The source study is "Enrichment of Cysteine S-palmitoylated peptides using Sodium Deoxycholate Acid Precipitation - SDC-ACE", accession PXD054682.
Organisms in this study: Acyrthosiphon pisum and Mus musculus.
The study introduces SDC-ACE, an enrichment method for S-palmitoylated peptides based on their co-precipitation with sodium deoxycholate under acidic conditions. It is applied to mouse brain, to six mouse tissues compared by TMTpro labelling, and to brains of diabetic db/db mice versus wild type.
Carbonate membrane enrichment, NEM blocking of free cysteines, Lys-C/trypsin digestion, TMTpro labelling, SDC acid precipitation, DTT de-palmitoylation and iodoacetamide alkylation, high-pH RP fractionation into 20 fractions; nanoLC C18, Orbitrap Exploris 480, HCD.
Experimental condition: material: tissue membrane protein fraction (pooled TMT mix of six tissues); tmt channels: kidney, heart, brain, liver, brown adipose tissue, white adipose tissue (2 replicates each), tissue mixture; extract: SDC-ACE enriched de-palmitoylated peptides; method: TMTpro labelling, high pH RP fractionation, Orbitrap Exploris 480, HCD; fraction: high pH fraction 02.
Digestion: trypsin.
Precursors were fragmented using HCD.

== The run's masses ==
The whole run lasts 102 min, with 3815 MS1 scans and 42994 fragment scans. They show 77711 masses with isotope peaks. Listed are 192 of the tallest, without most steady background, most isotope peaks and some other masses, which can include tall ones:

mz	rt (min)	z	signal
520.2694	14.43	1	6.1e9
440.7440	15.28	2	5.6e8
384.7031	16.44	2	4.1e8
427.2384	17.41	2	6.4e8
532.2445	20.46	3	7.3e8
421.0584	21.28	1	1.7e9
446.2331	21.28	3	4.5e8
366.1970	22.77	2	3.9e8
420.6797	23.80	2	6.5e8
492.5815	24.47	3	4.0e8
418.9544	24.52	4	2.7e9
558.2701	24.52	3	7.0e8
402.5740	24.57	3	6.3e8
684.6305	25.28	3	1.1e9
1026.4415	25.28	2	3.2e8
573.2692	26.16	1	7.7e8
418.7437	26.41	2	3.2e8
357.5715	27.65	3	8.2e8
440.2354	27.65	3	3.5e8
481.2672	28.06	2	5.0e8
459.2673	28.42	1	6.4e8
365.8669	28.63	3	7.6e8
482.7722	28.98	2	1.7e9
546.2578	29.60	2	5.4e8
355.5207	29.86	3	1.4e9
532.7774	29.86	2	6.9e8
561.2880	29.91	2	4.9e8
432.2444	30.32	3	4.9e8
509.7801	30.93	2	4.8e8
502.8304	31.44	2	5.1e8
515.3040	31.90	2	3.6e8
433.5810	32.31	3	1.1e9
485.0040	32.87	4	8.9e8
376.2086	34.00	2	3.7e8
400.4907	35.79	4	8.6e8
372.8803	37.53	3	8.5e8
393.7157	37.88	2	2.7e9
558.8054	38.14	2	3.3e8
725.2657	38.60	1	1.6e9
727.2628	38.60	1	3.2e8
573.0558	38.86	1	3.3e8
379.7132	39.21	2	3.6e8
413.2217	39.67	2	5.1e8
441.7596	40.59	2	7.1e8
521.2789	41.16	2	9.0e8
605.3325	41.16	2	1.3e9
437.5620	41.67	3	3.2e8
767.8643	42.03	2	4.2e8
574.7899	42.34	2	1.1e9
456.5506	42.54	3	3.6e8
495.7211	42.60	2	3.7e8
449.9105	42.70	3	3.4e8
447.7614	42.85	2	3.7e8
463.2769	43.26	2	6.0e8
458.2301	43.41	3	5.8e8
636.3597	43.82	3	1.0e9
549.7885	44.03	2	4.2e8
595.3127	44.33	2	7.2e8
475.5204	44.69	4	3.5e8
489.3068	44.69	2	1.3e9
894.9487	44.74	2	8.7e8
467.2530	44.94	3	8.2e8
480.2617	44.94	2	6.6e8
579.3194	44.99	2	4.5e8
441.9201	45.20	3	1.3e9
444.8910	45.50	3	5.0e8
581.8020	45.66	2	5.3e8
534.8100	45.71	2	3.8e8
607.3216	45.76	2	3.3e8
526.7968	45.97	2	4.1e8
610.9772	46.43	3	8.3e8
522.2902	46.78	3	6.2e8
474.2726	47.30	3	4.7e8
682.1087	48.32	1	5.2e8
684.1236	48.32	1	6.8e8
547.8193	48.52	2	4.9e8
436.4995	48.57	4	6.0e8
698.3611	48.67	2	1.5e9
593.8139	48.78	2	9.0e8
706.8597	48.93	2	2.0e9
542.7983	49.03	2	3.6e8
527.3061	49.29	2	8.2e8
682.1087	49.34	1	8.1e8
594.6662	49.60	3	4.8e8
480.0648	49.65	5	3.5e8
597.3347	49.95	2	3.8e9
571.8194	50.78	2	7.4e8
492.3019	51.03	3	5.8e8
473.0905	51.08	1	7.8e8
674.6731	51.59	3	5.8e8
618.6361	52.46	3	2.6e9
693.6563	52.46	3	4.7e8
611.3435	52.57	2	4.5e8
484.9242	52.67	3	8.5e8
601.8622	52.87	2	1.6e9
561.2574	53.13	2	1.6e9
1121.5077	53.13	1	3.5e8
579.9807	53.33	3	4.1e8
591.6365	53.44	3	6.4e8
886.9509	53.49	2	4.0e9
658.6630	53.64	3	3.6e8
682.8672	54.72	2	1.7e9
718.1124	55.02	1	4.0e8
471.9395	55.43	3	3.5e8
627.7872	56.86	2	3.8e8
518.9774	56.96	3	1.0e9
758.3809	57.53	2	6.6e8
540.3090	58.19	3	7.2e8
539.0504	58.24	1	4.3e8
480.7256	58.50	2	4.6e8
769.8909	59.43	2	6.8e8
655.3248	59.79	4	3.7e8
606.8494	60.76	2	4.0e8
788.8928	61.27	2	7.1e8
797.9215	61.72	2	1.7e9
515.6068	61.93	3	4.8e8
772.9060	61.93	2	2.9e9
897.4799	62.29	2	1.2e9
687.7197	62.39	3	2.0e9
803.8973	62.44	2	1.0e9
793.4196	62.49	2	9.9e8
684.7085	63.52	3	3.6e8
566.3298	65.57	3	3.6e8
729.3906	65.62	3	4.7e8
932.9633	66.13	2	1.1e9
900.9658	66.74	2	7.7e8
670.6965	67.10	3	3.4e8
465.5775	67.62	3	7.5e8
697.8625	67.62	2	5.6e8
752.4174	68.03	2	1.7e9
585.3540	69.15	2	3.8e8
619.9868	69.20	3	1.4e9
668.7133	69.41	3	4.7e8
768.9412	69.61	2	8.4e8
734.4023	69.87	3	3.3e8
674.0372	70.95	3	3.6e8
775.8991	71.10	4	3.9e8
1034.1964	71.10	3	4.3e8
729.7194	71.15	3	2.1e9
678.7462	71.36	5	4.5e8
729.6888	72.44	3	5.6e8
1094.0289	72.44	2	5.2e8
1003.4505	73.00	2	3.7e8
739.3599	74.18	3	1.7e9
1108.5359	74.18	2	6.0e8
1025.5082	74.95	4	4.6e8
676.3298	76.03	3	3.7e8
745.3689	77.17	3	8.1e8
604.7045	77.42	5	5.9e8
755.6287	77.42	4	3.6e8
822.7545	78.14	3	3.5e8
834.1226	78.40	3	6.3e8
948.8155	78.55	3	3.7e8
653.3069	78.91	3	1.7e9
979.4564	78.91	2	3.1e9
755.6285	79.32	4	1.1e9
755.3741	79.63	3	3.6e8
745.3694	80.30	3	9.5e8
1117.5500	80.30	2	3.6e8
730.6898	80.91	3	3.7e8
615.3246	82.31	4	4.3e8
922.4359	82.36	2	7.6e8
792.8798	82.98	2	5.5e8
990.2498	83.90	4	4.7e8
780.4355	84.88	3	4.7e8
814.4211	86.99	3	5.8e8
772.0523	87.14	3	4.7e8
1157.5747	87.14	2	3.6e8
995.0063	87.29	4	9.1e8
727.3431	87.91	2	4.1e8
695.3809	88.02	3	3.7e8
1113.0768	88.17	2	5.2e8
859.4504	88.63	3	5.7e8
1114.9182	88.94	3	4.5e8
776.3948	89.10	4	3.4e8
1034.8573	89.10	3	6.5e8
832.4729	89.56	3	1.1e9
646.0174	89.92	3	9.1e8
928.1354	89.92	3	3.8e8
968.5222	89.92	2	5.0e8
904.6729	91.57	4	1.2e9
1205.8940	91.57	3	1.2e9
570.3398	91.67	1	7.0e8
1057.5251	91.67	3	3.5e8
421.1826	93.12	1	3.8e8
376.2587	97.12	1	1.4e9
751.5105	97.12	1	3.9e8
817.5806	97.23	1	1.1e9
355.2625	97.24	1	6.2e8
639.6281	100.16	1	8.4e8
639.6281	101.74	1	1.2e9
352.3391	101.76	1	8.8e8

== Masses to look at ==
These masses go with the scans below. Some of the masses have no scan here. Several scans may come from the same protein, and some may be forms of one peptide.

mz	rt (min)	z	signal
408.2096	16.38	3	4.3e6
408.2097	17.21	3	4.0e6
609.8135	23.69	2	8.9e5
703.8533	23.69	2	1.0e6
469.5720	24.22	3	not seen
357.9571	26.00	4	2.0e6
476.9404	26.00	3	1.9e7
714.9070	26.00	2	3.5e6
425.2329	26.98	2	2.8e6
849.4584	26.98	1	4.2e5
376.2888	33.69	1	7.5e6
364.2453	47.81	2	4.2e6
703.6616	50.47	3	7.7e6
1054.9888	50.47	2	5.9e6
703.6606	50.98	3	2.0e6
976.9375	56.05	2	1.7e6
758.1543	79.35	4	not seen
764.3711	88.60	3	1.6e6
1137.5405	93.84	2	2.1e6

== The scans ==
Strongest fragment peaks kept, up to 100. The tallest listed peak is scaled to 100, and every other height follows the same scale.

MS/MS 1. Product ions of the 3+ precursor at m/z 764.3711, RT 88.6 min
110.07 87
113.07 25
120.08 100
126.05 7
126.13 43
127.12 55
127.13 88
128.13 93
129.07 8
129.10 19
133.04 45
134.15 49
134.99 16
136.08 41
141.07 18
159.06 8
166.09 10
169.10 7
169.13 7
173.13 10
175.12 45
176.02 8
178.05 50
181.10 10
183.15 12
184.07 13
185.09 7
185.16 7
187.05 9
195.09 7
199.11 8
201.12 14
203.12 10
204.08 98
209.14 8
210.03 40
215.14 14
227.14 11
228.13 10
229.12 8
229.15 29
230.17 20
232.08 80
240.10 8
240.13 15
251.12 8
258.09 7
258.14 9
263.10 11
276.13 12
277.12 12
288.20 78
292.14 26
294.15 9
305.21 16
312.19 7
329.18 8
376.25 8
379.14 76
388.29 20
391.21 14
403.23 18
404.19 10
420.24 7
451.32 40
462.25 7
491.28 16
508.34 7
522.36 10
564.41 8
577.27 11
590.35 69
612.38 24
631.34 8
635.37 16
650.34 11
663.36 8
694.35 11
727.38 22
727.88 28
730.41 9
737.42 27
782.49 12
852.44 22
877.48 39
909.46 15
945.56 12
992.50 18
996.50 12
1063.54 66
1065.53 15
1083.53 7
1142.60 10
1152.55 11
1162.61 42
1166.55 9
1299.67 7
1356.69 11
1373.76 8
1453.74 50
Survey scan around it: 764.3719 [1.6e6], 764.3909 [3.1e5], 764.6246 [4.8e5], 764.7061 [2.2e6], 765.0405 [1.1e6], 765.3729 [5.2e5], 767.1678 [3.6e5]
ID: C[Carbamidomethyl]AFMGSLAPGHVADFVLDDLR (prob. 0.99)
Marked peaks:
- 120.08: immonium F
- 204.08: a2+
- 110.07: immonium H
- 232.08: b2+
- 288.20: y2+
- 379.14: b3+
- 1063.54: y9+
- 1453.74: y13+
- 133.04: a1+
- 175.12: y1+
- 1162.61: y10+
- 877.48: y7+
- 727.88: y13++ 13C
- 292.14: internal PGH
- 727.38: y13++
- 992.50: y8+
- 403.23: y3+
- 240.13: internal GSL-H2O
- 391.21: internal PGHV
- 1356.69: y12+
- 577.27: internal PGHVAD
- 650.34: y11++
- 730.41: y6+
- 258.14: internal GSL
- 329.18: internal GSLA
- 251.12: y4-NH3++
- 631.34: y5+
- 1299.67: y11+
- 462.25: internal PGHVA

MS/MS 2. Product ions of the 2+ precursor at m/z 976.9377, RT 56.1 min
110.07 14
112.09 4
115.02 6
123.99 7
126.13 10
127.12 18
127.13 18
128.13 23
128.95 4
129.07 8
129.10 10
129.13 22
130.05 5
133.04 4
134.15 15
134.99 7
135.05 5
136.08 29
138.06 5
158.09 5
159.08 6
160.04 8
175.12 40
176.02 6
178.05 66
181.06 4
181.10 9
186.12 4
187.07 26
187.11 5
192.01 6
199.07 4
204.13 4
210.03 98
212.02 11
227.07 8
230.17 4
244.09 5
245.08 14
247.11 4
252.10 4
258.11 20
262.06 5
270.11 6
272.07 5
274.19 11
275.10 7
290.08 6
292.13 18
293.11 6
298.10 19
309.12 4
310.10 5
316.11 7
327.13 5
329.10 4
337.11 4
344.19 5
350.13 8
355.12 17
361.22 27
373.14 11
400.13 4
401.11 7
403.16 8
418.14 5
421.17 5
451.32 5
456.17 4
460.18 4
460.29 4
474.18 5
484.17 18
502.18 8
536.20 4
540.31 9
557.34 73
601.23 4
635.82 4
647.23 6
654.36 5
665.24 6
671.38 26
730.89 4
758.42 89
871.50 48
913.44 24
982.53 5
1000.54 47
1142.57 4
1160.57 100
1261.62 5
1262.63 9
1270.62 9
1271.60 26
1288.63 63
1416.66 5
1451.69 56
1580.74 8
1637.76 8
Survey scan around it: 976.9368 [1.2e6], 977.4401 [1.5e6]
ID: EDAGEYQC[Carbamidomethyl]EISNPVSVR (prob. 0.99)
Marked peaks:
- 1160.57: y10+
- 758.42: y7+
- 557.34: y5+
- 1288.63: y11+
- 1451.69: y12+
- 871.50: y8+
- 1000.54: y9+
- 175.12: y1+
- 136.08: immonium Y
- 361.22: y3+
- 671.38: y6+
- 1271.60: y11-NH3+
- 187.07: internal DA
- 258.11: internal AGE
- 298.10: b3-H2O+
- 292.13: internal YQ
- 484.17: b5-H2O+
- 355.12: b4-H2O+
- 245.08: b2+
- 274.19: y2+
- 373.14: b4+
- 1270.62: y11-H2O+
- 540.31: y5-NH3+
- 129.07: internal AG
- 227.07: b2-H2O+
- 502.18: b5+
- 1637.76: y14+
- 1580.74: y13+
- 350.13: internal GEY
- 403.16: internal C[Carbamidomethyl]EI
- 316.11: b3+
- 275.10: internal EY-H2O
- 293.11: internal EY
- 647.23: b6-H2O+
- 159.08: internal DA-CO
- 290.08: internal C[Carbamidomethyl]E
- 665.24: b6+
- 272.07: internal C[Carbamidomethyl]E-H2O
- 244.09: internal DAG
- 474.18: a5+
- 187.11: internal VS
- 158.09: y1-NH3+
- 982.53: y9-H2O+
- 421.17: internal EYQ
- 418.14: internal QC[Carbamidomethyl]E
- 344.19: y3-NH3+
- 654.36: y6-NH3+
- 635.82: y11-H2O++
- 1142.57: y10-H2O+
- 133.04: immonium C(cam)
- 112.09: immonium R-NH3
- 460.29: y4+
- 400.13: internal QC[Carbamidomethyl]E-H2O

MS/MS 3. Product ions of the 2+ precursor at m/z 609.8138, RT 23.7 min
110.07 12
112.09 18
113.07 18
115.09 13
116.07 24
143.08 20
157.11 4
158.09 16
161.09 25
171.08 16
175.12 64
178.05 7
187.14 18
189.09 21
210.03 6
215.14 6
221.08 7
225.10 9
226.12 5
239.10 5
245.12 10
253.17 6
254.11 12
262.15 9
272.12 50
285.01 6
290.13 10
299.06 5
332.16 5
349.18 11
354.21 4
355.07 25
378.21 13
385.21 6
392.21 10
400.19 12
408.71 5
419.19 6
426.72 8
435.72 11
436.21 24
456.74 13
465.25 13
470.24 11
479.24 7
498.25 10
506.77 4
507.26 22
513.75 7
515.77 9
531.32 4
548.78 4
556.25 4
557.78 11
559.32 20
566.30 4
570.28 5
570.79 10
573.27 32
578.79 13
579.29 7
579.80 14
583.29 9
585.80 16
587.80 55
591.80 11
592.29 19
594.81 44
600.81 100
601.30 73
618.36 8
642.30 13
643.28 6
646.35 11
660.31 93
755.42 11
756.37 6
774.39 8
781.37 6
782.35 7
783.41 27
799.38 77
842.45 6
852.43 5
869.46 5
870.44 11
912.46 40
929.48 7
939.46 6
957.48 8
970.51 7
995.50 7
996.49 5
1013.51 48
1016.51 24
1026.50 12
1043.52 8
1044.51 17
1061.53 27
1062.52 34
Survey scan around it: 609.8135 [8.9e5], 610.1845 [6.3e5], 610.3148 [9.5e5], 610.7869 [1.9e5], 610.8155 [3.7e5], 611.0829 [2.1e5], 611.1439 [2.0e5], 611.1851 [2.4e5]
ID: STTIRSHSSSR (prob. 0.99)
Marked peaks:
- 600.81: p-H2O++
- 660.31: y6+
- 799.38: y7-NH3+
- 601.30: p-NH3++
- 175.12: y1+
- 272.12: b3-H2O+
- 1013.51: y9-NH3+
- 912.46: y8-NH3+
- 573.27: y5+
- 783.41: b7+
- 161.09: a2+
- 1016.51: a10+
- 436.21: y4+
- 507.26: y9-NH3++
- 189.09: b2+
- 559.32: b5+
- 187.14: internal TI-CO
- 112.09: immonium R-NH3
- 1044.51: b10+
- 171.08: b2-H2O+
- 158.09: y1-NH3+
- 642.30: y6-H2O+
- 456.74: y8-NH3++
- 465.25: y8++
- 110.07: immonium H
- 400.19: y7-NH3++
- 1026.50: b10-H2O+
- 870.44: b8+
- 557.78: y10-NH3++
- 755.42: a7+
- 349.18: y3+
- 470.24: b9-H2O++
- 646.35: b6+
- 435.72: b8++
- 290.13: b3+
- 245.12: y2-NH3+
- 392.21: b7++
- 515.77: y9++
- 262.15: y2+
- 225.10: internal SH
- 426.72: b8-H2O++
- 957.48: b9+
- 618.36: a6+
- 929.48: a9+
- 479.24: b9++
- 513.75: b10-H2O++
- 385.21: b4-H2O+
- 215.14: internal TI
- 939.46: b9-H2O+
- 842.45: a8+
- 643.28: y6-NH3+
- 419.19: y4-NH3+
- 408.71: y7++
- 852.43: b8-H2O+
- 332.16: y3-NH3+
- 566.30: y10++
- 157.11: y1-H2O+
- 531.32: a5+
- 506.77: y9-H2O++
- 556.25: y5-NH3+

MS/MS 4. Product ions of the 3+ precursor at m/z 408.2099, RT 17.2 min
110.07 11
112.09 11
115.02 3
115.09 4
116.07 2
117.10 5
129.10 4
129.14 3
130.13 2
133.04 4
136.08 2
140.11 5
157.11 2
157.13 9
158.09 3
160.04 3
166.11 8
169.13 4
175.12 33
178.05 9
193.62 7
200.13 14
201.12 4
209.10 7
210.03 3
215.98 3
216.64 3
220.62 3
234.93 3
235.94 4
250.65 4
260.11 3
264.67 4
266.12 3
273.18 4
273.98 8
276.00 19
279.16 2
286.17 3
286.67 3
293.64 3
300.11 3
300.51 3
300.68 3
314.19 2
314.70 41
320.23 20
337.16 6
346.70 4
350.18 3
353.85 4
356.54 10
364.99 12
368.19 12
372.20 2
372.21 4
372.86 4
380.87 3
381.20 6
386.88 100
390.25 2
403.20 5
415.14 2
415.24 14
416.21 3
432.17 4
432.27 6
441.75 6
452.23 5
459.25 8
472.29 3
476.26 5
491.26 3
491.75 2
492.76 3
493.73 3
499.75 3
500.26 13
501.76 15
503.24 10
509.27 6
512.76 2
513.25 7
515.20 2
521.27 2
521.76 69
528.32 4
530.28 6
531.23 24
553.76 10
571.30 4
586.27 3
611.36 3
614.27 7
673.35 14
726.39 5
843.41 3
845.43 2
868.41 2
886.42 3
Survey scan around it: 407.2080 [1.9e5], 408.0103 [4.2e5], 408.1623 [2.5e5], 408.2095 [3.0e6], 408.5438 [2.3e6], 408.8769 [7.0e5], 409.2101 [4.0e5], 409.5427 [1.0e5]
ID: VC[Carbamidomethyl]RDM[Oxidation]ITRR (prob. 0.99)
Marked peaks:
- 386.88: p-CH4SO+++
- 314.70: y5-CH4SO++
- 175.12: y1+
- 531.23: b4+
- 415.24: y3-NH3+
- 112.09: immonium R-NH3
- 553.76: y8-NH3++
- 503.24: a4+
- 166.11: y2++
- 614.27: b5-CH4SO+
- 432.27: y3+
- 133.04: immonium C(cam)
- 346.70: y5++
- 273.18: y4++
- 528.32: y4-NH3+
- 264.67: y4-NH3++
- 266.12: b4++
- 158.09: y1-NH3+
- 416.21: b3+
- 216.64: y3++
- 260.11: b2+
- 314.19: y2-NH3+
- 157.11: y1-H2O+

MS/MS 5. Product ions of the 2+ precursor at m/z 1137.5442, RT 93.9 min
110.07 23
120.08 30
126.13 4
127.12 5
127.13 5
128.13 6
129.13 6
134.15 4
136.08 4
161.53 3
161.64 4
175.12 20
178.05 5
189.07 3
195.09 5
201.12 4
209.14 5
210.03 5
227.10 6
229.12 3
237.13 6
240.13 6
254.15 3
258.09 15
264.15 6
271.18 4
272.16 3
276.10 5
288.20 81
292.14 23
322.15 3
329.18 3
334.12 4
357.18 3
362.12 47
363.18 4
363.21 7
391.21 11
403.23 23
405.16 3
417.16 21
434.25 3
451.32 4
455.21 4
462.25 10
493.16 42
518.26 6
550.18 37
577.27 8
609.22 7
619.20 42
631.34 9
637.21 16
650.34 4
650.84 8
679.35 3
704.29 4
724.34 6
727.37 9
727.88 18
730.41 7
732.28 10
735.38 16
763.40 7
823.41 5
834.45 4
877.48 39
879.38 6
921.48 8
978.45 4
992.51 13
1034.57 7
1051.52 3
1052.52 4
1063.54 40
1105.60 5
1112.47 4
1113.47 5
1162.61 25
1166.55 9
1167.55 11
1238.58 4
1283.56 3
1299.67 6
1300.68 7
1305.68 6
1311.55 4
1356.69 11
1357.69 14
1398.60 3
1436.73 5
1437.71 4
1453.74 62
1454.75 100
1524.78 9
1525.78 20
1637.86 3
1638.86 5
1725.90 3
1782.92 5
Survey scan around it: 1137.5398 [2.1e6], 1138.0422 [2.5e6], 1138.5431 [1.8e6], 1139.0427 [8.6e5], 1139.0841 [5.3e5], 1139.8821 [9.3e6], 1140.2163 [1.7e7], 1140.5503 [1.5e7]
Relative to scan 1, the neutral mass is about 17.02 Da lighter. Shared peaks include that scan's y8+, y9+, y10+, y11+, y11++, y12+, y13+ and y13++. Moved by the same mass: that scan's b3+ to 362.12.
ID: C[Pyro-carbamidomethyl]AFMGSLAPGHVADFVLDDLR (prob. 0.70); else something else (prob. 0.30)
Marked peaks:
- 1454.75: y13+ 13C
- 288.20: y2+
- 1453.74: y13+
- 362.12: b3+
- 619.20: b6-H2O+
- 493.16: b4+
- 1063.54: y9+
- 877.48: y7+
- 550.18: b5+
- 120.08: immonium F
- 1162.61: y10+
- 110.07: immonium H
- 292.14: internal PGH
- 403.23: y3+
- 175.12: y1+
- 637.21: b6+
- 258.09: internal MGS-H2O
- 1357.69: y12+ 13C
- 992.51: y8+
- 391.21: internal PGHV
- 1356.69: y12+
- 462.25: internal PGHVA
- 732.28: b7-H2O+
- 1524.78: y14+
- 727.37: y13++
- 631.34: y5+
- 577.27: internal PGHVAD
- 1300.68: y11+ 13C
- 609.22: a6+
- 730.41: y6+
- 1299.67: y11+
- 518.26: y4+
- 237.13: internal HV
- 276.10: internal MGS
- 209.14: internal HV-CO
- 1113.47: b11+ 13C
- 195.09: internal GH
- 1638.86: y15+ 13C
- 363.18: internal APGH
- 334.12: a3+
- 201.12: internal SL
- 1112.47: b11+
- 650.34: y11++
- 271.18: y2-NH3+
- 254.15: internal SLA-H2O
- 272.16: internal SLA
- 229.12: internal LD
- 329.18: internal GSLA
- 189.07: internal MG
- 1637.86: y15+

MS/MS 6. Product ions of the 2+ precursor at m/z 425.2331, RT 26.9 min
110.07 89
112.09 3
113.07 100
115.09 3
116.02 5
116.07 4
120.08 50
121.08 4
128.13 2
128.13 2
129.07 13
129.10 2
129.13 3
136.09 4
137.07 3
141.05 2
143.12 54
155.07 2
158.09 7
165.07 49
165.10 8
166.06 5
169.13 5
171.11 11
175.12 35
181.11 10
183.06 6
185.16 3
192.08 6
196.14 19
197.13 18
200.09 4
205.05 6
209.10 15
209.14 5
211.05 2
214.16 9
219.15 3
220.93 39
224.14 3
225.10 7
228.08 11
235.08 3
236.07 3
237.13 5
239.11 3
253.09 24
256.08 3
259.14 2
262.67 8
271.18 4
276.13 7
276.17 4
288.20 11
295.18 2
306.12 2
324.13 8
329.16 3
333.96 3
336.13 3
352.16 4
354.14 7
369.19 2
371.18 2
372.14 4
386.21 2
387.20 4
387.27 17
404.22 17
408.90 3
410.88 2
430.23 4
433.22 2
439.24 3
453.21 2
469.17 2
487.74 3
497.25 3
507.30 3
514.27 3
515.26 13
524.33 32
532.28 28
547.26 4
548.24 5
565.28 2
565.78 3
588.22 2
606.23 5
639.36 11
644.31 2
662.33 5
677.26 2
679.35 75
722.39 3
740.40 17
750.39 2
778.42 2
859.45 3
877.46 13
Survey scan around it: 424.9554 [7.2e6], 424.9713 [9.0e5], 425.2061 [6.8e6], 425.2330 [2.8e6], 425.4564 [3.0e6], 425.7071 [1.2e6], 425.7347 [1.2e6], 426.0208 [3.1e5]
ID: AVFQQTR (prob. 0.99)
Marked peaks:
- 679.35: y5+
- 143.12: a2+
- 120.08: immonium F
- 175.12: y1+
- 532.28: y4+
- 404.22: y3+
- 515.26: y4-NH3+
- 171.11: b2+
- 158.09: y1-NH3+
- 662.33: y5-NH3+
- 276.17: y2+
- 387.20: y3-NH3+
- 112.09: immonium R-NH3
- 514.27: y4-H2O+
- 778.42: y6+
- 259.14: y2-NH3+
- 386.21: y3-H2O+

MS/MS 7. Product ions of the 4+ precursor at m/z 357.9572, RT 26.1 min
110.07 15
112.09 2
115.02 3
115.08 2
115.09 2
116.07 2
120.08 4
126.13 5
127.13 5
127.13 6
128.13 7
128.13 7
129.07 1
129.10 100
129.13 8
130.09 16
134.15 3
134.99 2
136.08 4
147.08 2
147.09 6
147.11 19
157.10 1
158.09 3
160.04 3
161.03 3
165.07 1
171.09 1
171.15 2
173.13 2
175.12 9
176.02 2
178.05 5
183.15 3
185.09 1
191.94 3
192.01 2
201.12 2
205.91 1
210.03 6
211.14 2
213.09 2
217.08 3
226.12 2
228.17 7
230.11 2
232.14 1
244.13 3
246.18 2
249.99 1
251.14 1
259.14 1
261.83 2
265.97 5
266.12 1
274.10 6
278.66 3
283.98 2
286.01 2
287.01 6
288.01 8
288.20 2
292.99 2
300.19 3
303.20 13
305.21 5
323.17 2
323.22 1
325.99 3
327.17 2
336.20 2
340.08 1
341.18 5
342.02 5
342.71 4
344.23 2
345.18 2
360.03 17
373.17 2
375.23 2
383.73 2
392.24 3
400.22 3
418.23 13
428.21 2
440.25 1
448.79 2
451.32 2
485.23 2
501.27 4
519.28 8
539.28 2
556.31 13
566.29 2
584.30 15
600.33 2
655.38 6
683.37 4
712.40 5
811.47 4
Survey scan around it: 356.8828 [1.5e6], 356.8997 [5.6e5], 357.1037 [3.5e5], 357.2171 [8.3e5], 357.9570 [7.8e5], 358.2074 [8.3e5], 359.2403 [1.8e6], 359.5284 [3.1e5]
ID: VKPDKSGVVTDGVK (prob. 0.99)
Marked peaks:
- 129.10: y1-H2O+
- 147.11: y1+
- 130.09: y1-NH3+
- 584.30: internal PDKSGV
- 418.23: y4+
- 303.20: y3+
- 519.28: y5+
- 228.17: b2+
- 274.10: internal TDG
- 655.38: b6+
- 341.18: internal KPD
- 712.40: b7+
- 501.27: y5-H2O+
- 811.47: b8+
- 300.19: internal VVT
- 244.13: internal SGV
- 400.22: y4-H2O+
- 246.18: y2+
- 485.23: internal PDKSG
- 600.33: y6-H2O+
- 226.12: internal SGV-H2O
- 211.14: b2-NH3+
- 373.17: internal VTDG
- 428.21: internal PDKS
- 440.25: b4+
- 251.14: y5-H2O++

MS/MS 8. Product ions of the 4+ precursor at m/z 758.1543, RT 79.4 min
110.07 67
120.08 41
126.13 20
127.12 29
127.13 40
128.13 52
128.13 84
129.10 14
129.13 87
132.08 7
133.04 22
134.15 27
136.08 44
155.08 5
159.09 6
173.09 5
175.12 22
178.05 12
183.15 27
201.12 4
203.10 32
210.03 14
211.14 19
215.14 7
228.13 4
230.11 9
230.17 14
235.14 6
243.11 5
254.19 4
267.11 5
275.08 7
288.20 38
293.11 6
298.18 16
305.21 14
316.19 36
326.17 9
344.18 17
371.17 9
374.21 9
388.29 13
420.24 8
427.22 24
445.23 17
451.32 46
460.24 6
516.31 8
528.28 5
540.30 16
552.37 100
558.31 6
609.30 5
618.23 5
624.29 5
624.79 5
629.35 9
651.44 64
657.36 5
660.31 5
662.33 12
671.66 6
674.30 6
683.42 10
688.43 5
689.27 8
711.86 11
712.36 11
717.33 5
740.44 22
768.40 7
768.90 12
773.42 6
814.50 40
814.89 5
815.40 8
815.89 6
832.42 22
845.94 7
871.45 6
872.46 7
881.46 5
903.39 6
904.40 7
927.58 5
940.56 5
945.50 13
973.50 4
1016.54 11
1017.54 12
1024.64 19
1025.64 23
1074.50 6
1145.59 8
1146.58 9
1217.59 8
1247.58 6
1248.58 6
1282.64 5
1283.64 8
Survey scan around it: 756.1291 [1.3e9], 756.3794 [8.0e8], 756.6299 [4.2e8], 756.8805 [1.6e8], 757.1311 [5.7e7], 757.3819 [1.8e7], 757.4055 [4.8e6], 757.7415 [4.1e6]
ID: TALAMGADRGIHVEIPGAQAESLGPLQVAR at M+1 (prob. 0.30); else TALAMGADRGIHVEIPGAQ[Deamidated]AESLGPLQVAR (prob. 0.15); else something else (prob. 0.55)
A deamidated peptide is hard to tell from a heavier isotope of the unmodified one.
Marked peaks, taking the likeliest candidate:
- 110.07: immonium H
- 175.12: y1+
- 740.44: y7+
- 768.90: b15++ 13C
- 712.36: b14++ 13C
- 711.86: b14++
- 683.42: y6+
- 768.40: b15++
- 940.56: y9+
- 173.09: b2+
- 155.08: b2-H2O+

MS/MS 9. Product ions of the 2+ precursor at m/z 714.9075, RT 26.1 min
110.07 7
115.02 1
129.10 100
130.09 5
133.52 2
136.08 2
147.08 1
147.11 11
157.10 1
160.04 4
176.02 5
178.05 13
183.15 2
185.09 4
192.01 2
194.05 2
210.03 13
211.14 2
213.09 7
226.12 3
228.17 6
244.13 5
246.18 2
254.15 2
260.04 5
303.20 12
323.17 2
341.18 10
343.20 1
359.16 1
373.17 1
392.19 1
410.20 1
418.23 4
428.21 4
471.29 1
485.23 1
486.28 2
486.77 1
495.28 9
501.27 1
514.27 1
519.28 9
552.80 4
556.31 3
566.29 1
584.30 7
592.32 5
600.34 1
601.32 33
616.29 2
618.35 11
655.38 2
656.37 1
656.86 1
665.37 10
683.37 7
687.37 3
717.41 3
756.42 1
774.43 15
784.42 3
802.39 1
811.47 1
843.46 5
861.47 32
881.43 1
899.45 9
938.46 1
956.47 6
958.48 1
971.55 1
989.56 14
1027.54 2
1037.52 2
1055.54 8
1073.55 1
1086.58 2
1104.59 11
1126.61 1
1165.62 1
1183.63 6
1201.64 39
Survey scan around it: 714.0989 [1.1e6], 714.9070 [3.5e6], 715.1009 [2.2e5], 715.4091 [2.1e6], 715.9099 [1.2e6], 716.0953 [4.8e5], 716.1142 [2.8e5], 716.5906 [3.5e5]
The same neutral mass as scan 7, in a different charge state and at about the same time. Shared peaks include scan 7's b2+, b6+, b8+, y1+, y2+, y3+, y4+ and y5+.
ID: VKPDKSGVVTDGVK (prob. 0.99)
Marked peaks:
- 129.10: y1-H2O+
- 1201.64: y12+
- 601.32: y12++
- 861.47: y9+
- 774.43: y8+
- 989.56: y10+
- 303.20: y3+
- 147.11: y1+
- 1104.59: y11+
- 618.35: y6+
- 665.37: y13++
- 341.18: internal KPD
- 519.28: y5+
- 495.28: y10++
- 584.30: internal PDKSGV
- 213.09: internal PD
- 228.17: b2+
- 1183.63: b12+
- 843.46: y9-H2O+
- 244.13: internal DK
- 130.09: y1-NH3+
- 592.32: b12++
- 428.21: internal PDKS
- 552.80: y11++
- 185.09: internal PD-CO
- 418.23: y4+
- 717.41: y7+
- 211.14: b2-NH3+
- 486.28: y10-H2O++
- 655.38: b6+
- 246.18: y2+
- 1086.58: y11-H2O+
- 373.17: internal VTDG
- 756.42: y8-H2O+
- 811.47: b8+
- 600.34: y6-H2O+
- 971.55: y10-H2O+
- 501.27: y5-H2O+
- 343.20: internal SGVV
- 485.23: internal PDKSG
- 1126.61: b11+
- 157.10: internal GV
- 486.77: y10-NH3++
- 656.37: y13-H2O++
- 656.86: y13-NH3++
- 1165.62: b12-H2O+

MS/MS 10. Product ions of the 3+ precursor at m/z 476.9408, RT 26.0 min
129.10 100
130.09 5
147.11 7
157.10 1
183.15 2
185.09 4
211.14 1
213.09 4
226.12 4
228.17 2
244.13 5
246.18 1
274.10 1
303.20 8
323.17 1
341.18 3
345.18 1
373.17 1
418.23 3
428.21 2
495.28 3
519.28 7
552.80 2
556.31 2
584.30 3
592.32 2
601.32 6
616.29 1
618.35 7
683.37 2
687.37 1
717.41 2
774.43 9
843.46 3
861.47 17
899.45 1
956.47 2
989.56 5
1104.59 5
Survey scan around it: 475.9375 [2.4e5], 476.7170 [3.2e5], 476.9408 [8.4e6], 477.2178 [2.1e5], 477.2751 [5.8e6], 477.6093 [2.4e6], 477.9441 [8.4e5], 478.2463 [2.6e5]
The same neutral mass as scan 9, at another charge and at about the same time. Recurring here: that scan's y7+, y8+, y9+, y10+, y10++, y11+, y11++ and y12++.
ID: VKPDKSGVVTDGVK (prob. 0.99)
Marked peaks:
- 129.10: y1-H2O+
- 861.47: y9+
- 774.43: y8+
- 303.20: y3+
- 618.35: y6+
- 147.11: y1+
- 519.28: y5+
- 601.32: y12++
- 130.09: y1-NH3+
- 244.13: internal DK
- 1104.59: y11+
- 989.56: y10+
- 213.09: internal PD
- 185.09: internal PD-CO
- 341.18: internal KPD
- 495.28: y10++
- 843.46: y9-H2O+
- 584.30: internal PDKSGV
- 418.23: y4+
- 228.17: b2+
- 428.21: internal PDKS
- 552.80: y11++
- 717.41: y7+
- 592.32: b12++
- 373.17: internal VTDG
- 211.14: b2-NH3+
- 274.10: internal TDG
- 246.18: y2+
- 157.10: internal GV

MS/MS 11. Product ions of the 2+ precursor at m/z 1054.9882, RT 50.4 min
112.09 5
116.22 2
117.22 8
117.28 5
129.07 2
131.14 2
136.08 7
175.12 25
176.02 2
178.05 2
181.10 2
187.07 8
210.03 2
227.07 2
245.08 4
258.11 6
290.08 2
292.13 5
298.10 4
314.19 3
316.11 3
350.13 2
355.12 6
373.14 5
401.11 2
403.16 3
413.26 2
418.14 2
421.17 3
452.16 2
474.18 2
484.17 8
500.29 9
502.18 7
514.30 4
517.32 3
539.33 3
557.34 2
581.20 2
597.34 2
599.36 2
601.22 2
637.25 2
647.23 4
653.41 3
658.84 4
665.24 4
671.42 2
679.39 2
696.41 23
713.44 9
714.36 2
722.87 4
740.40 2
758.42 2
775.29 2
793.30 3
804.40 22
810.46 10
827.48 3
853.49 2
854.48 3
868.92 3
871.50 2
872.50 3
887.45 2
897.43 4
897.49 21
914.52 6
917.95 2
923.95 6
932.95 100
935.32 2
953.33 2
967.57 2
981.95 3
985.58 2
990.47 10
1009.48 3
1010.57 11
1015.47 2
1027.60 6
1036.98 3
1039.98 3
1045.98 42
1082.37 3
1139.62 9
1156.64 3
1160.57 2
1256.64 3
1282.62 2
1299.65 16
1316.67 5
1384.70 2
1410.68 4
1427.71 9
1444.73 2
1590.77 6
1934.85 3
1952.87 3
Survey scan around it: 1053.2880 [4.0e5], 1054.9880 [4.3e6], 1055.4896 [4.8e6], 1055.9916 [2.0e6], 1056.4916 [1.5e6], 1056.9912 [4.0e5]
Compared with scan 2, this peptide measures about 156.10 Da heavier. Shared peaks include that scan's b2+, b3+, b4+, b5+, b6+ and y1+. Shifted by that mass: scan 2's y3+ to 517.32 (y4+ here), y5+ to 713.44 (y6+ here), y6+ to 827.48 (y7+ here), y7+ to 914.52 (y8+ here), y8+ to 1027.60 (y9+ here).
ID: EDAGEYQC[Carbamidomethyl]EISNPVSVRR (prob. 0.99)
Marked peaks:
- 932.95: y16++
- 1045.98: p-H2O++
- 175.12: y1+
- 696.41: y6-NH3+
- 804.40: y13++
- 897.49: y8-NH3+
- 1299.65: y11-NH3+
- 1010.57: y9-NH3+
- 990.47: y17++
- 810.46: y7-NH3+
- 713.44: y6+
- 500.29: y4-NH3+
- 1427.71: y12-NH3+
- 1139.62: y10-NH3+
- 484.17: b5-H2O+
- 187.07: internal DA
- 502.18: b5+
- 136.08: immonium Y
- 258.11: internal AGE
- 1027.60: y9+
- 914.52: y8+
- 355.12: b4-H2O+
- 1590.77: y13-NH3+
- 923.95: y16-H2O++
- 1316.67: y11+
- 292.13: internal YQ
- 373.14: b4+
- 112.09: immonium R-NH3
- 658.84: y11++
- 722.87: y12++
- 647.23: b6-H2O+
- 298.10: b3-H2O+
- 245.08: b2+
- 514.30: y9++
- 897.43: y15++
- 665.24: b6+
- 827.48: y7+
- 981.95: y17-NH3++
- 1156.64: y10+
- 539.33: internal PVSVR
- 316.11: b3+
- 314.19: y2-NH3+
- 1082.37: b9+
- 403.16: internal C[Carbamidomethyl]EI
- 793.30: b7+
- 421.17: internal EYQ
- 1934.85: b17+
- 517.32: y4+
- 868.92: y14++
- 290.08: internal C[Carbamidomethyl]E
- 350.13: internal GEY
- 1444.73: y12+
- 581.20: internal EYQC[Carbamidomethyl]
- 418.14: internal QC[Carbamidomethyl]E
- 935.32: b8-H2O+
- 953.33: b8+
- 413.26: y3-NH3+
- 227.07: b2-H2O+
- 129.07: internal AG
- 637.25: a6+
- 775.29: b7-H2O+
- 599.36: y5-NH3+
- 452.16: internal YQC[Carbamidomethyl]
- 474.18: a5+
- 714.36: y12-NH3++

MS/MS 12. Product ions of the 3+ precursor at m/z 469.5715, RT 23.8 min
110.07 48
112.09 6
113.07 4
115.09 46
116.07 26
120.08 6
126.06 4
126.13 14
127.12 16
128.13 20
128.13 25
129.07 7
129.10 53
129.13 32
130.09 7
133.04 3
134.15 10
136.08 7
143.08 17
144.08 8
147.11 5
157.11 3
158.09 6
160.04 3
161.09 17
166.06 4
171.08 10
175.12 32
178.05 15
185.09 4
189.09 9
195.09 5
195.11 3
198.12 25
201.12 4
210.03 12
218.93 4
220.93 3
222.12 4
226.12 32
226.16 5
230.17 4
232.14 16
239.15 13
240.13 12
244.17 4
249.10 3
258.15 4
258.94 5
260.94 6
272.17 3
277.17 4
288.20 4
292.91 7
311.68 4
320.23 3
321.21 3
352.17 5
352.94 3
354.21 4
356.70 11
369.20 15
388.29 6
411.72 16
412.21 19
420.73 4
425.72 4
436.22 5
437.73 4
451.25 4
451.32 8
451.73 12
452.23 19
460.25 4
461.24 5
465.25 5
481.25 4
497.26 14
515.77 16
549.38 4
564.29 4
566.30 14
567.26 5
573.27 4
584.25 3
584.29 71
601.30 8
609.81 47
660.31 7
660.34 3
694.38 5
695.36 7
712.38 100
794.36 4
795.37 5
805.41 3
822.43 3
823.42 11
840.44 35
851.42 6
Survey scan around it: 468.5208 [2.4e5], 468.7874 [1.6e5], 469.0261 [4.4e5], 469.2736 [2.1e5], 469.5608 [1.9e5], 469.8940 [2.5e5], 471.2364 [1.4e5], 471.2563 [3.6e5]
Relative to scan 3, this peptide measures about 188.08 Da heavier. Shared peaks include scan 3's b2+, y1+, y4+, y5+, y6+, y8++, y9++ and y10++.
ID: STSTTIRSHSSSR (prob. 0.99)
Marked peaks:
- 110.07: immonium H
- 609.81: y11++
- 175.12: y1+
- 161.09: a2+
- 515.77: y9++
- 566.30: y10++
- 171.08: b2-H2O+
- 189.09: b2+
- 601.30: y11-NH3++
- 660.31: y6+
- 112.09: immonium R-NH3
- 158.09: y1-NH3+
- 436.22: y4+
- 465.25: y8++
- 573.27: y5+
- 157.11: y1-H2O+

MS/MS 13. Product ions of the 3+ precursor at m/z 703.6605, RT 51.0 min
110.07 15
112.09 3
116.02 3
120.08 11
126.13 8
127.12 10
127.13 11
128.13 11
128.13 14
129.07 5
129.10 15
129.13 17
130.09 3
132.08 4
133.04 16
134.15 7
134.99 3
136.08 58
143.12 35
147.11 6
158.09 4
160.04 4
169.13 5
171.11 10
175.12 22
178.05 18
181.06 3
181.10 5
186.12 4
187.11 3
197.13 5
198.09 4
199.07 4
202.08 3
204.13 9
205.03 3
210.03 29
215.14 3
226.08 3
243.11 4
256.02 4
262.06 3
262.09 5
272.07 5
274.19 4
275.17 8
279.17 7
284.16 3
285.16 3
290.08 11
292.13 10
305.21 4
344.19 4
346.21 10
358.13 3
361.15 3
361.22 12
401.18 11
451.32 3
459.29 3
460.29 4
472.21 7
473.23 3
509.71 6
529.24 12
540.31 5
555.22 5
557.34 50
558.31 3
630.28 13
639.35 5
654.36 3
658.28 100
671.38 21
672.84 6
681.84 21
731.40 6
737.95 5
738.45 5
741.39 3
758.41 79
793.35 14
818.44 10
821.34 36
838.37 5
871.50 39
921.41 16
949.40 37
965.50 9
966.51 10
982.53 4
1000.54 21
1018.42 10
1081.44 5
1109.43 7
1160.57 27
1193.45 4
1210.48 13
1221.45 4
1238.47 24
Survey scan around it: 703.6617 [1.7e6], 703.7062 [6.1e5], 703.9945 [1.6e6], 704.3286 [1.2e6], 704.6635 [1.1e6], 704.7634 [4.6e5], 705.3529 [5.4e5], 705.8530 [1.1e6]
Against scan 2, this peptide measures about 156.10 Da heavier. Recurring here: scan 2's y3+, y4+, y5+, y6+, y7+, y8+, y9+ and y10+. Shifted by that mass: scan 2's b2+ to 401.18 (b3+ here), b3+ to 472.21 (b4+ here), b4+ to 529.24 (b5+ here), b5+ to 658.28 (b6+ here), b6+ to 821.34 (b7+ here).
ID: REDAGEYQC[Carbamidomethyl]EISNPVSVR (prob. 0.99)
Marked peaks:
- 658.28: b6+
- 758.41: y7+
- 136.08: immonium Y
- 557.34: y5+
- 871.50: y8+
- 949.40: b8+
- 821.34: b7+
- 1160.57: y10+
- 1238.47: b10+
- 175.12: y1+
- 671.38: y6+
- 1000.54: y9+
- 921.41: a8+
- 133.04: immonium C(cam)
- 793.35: a7+
- 1210.48: a10+
- 630.28: a6+
- 361.22: y3+
- 529.24: b5+
- 401.18: b3+
- 290.08: internal C[Carbamidomethyl]E
- 292.13: internal YQ
- 472.21: b4+
- 279.17: y5++
- 1109.43: b9+
- 272.07: internal C[Carbamidomethyl]E-H2O
- 129.07: internal AG
- 197.13: internal PV
- 169.13: internal PV-CO
- 1081.44: a9+
- 555.22: b9++
- 262.09: internal C[Carbamidomethyl]E-CO
- 540.31: y5-NH3+
- 982.53: y9-H2O+
- 274.19: y2+
- 158.09: y1-NH3+
- 1221.45: b10-NH3+
- 460.29: y4+
- 344.19: y3-NH3+
- 741.39: y7-NH3+
- 654.36: y6-NH3+
- 284.16: internal PVS
- 187.11: internal VS
- 202.08: internal SN
- 112.09: immonium R-NH3

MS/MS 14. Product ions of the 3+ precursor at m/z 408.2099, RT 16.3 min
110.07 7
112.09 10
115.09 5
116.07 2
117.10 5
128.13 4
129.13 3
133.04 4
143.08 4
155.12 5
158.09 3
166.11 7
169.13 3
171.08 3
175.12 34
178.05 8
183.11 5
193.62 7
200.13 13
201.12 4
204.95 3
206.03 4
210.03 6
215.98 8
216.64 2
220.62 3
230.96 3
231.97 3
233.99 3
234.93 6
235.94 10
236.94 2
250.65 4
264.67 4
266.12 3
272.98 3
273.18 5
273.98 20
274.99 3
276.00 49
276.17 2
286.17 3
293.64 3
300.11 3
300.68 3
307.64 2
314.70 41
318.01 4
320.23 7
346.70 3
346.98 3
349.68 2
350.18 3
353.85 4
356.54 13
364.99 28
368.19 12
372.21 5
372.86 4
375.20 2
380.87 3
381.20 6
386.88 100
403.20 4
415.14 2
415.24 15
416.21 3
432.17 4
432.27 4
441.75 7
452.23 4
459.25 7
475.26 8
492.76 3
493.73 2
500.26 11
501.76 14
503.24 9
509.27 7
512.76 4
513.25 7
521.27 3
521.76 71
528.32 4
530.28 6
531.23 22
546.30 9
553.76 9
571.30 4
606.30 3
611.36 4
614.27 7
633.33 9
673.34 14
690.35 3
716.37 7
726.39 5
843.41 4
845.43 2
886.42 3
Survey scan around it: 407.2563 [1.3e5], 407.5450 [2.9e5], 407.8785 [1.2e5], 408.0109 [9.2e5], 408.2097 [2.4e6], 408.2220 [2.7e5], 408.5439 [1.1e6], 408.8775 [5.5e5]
The same precursor as scan 4. Recurring here: that scan's b4+, b4++, y1+, y2++, y3+, y3++, y4++ and y5++.
ID: VC[Carbamidomethyl]RDM[Oxidation]ITRR (prob. 0.90)
Marked peaks:
- 386.88: p-CH4SO+++
- 314.70: y5-CH4SO++
- 175.12: y1+
- 531.23: b4+
- 415.24: y3-NH3+
- 112.09: immonium R-NH3
- 503.24: a4+
- 553.76: y8-NH3++
- 166.11: y2++
- 614.27: b5-CH4SO+
- 273.18: y4++
- 432.27: y3+
- 133.04: immonium C(cam)
- 528.32: y4-NH3+
- 264.67: y4-NH3++
- 416.21: b3+
- 266.12: b4++
- 158.09: y1-NH3+
- 346.70: y5++
- 216.64: y3++

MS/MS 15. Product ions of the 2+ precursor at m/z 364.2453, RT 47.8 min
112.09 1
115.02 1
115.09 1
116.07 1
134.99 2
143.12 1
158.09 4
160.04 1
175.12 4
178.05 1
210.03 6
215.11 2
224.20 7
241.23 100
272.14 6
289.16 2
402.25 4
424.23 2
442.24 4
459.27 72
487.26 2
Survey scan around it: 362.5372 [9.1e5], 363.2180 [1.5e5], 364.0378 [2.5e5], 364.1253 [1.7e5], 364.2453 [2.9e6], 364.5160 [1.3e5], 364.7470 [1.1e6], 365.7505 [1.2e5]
ID: LVLLGGR (prob. 0.65); else something else (prob. 0.35)
Marked peaks:
- 272.14: y3-NH3+
- 158.09: y1-NH3+
- 175.12: y1+
- 402.25: y4+
- 289.16: y3+
- 215.11: y2-NH3+
- 112.09: immonium R-NH3

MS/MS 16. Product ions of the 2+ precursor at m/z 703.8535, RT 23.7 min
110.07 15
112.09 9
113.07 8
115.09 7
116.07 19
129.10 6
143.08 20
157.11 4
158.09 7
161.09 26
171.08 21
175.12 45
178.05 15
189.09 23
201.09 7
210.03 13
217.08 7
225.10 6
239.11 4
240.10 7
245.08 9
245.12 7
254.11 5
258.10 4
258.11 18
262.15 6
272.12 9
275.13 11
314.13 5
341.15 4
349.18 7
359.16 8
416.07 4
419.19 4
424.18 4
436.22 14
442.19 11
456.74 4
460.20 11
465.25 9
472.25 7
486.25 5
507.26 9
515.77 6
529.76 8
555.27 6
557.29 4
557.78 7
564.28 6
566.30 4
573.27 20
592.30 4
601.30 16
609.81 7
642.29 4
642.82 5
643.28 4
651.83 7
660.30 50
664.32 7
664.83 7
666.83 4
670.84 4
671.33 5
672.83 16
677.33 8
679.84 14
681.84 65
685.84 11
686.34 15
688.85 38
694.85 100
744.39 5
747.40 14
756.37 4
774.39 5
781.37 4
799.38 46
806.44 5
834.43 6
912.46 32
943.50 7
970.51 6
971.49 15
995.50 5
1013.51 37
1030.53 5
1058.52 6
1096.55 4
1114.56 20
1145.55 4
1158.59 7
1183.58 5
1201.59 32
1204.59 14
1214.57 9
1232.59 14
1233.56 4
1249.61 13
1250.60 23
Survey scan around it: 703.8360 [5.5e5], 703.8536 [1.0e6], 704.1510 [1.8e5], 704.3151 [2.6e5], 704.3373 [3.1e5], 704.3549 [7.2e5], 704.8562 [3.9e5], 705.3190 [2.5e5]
Same neutral mass as scan 12, at another charge and at about the same time. Shared peaks include that scan's y1+, y4+, y5+, y6+, y8++, y9++, y10++ and y11++.
ID: STSTTIRSHSSSR (prob. 0.99)
Marked peaks:
- 694.85: p-H2O++
- 660.30: y6+
- 799.38: y7-NH3+
- 175.12: y1+
- 1013.51: y9-NH3+
- 1201.59: y11-NH3+
- 912.46: y8-NH3+
- 161.09: a2+
- 189.09: b2+
- 171.08: b2-H2O+
- 1114.56: y10-NH3+
- 573.27: y5+
- 258.11: b3-H2O+
- 601.30: y11-NH3++
- 971.49: b9+
- 110.07: immonium H
- 1204.59: a12+
- 436.22: y4+
- 1232.59: b12+
- 747.40: b7+
- 460.20: b5-H2O+
- 112.09: immonium R-NH3
- 507.26: y9-NH3++
- 1214.57: b12-H2O+
- 465.25: y8++
- 359.16: b4-H2O+
- 529.76: b10++
- 943.50: a9+
- 609.81: y11++
- 651.83: y12-NH3++
- 158.09: y1-NH3+
- 245.12: y2-NH3+
- 557.78: y10-NH3++
- 349.18: y3+
- 515.77: y9++
- 262.15: y2+
- 834.43: b8+
- 225.10: internal SH
- 564.28: b11-H2O++
- 1058.52: b10+
- 806.44: a8+
- 486.25: b9++
- 1030.53: a10+
- 419.19: y4-NH3+
- 643.28: y6-NH3+
- 642.29: y6-H2O+
- 566.30: y10++
- 1145.55: b11+
- 557.29: y10-H2O++
- 456.74: y8-NH3++
- 157.11: y1-H2O+

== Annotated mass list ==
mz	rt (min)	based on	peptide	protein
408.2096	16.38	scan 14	VC[Carbamidomethyl]RDM[Oxidation]ITRR	Pabpc1
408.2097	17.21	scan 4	VC[Carbamidomethyl]RDM[Oxidation]ITRR	Pabpc1
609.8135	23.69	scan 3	STTIRSHSSSR	KRT6A of Homo sapiens (or a close relative), a contaminant
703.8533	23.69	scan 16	STSTTIRSHSSSR	KRT6A of Homo sapiens (or a close relative), a contaminant
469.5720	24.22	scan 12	STSTTIRSHSSSR	KRT6A of Homo sapiens (or a close relative), a contaminant
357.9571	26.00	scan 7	VKPDKSGVVTDGVK	Etfb
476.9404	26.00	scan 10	VKPDKSGVVTDGVK	Etfb
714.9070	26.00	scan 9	VKPDKSGVVTDGVK	Etfb
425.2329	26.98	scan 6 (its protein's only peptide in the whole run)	AVFQQTR	Adgrg1 (rests on one peptide)
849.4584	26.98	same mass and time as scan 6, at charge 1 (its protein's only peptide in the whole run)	AVFQQTR	Adgrg1 (rests on one peptide)
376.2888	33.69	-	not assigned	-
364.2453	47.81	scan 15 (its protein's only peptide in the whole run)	LVLLGGR (uncertain)	Uba3, if the peptide is right (rests on one peptide)
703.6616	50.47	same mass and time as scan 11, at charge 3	EDAGEYQC[Carbamidomethyl]EISNPVSVRR	Ceacam1
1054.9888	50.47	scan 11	EDAGEYQC[Carbamidomethyl]EISNPVSVRR	Ceacam1
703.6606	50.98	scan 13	REDAGEYQC[Carbamidomethyl]EISNPVSVR	Ceacam1
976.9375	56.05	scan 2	EDAGEYQC[Carbamidomethyl]EISNPVSVR	Ceacam1
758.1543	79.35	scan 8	TALAMGADRGIHVEIPGAQAESLGPLQVAR at M+1 (only a guess)	Etfb, if the peptide is right
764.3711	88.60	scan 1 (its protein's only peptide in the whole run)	C[Carbamidomethyl]AFMGSLAPGHVADFVLDDLR	Khk (rests on one peptide)
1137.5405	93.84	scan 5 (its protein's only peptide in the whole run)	C[Pyro-carbamidomethyl]AFMGSLAPGHVADFVLDDLR (uncertain)	Khk, if the peptide is right (rests on one peptide)

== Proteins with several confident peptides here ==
- Scans 2, 11 and 13: 3 peptides of Cell adhesion molecule CEACAM1 (Ceacam1, P31809). These scans cover residues 386-404 of its 521 residues.
- Scans 3, 12 and 16: 2 peptides of Keratin, type II cytoskeletal 6A (KRT6A, P02538, Homo sapiens), a common contaminant. These scans cover residues 3-15 of its 564 residues.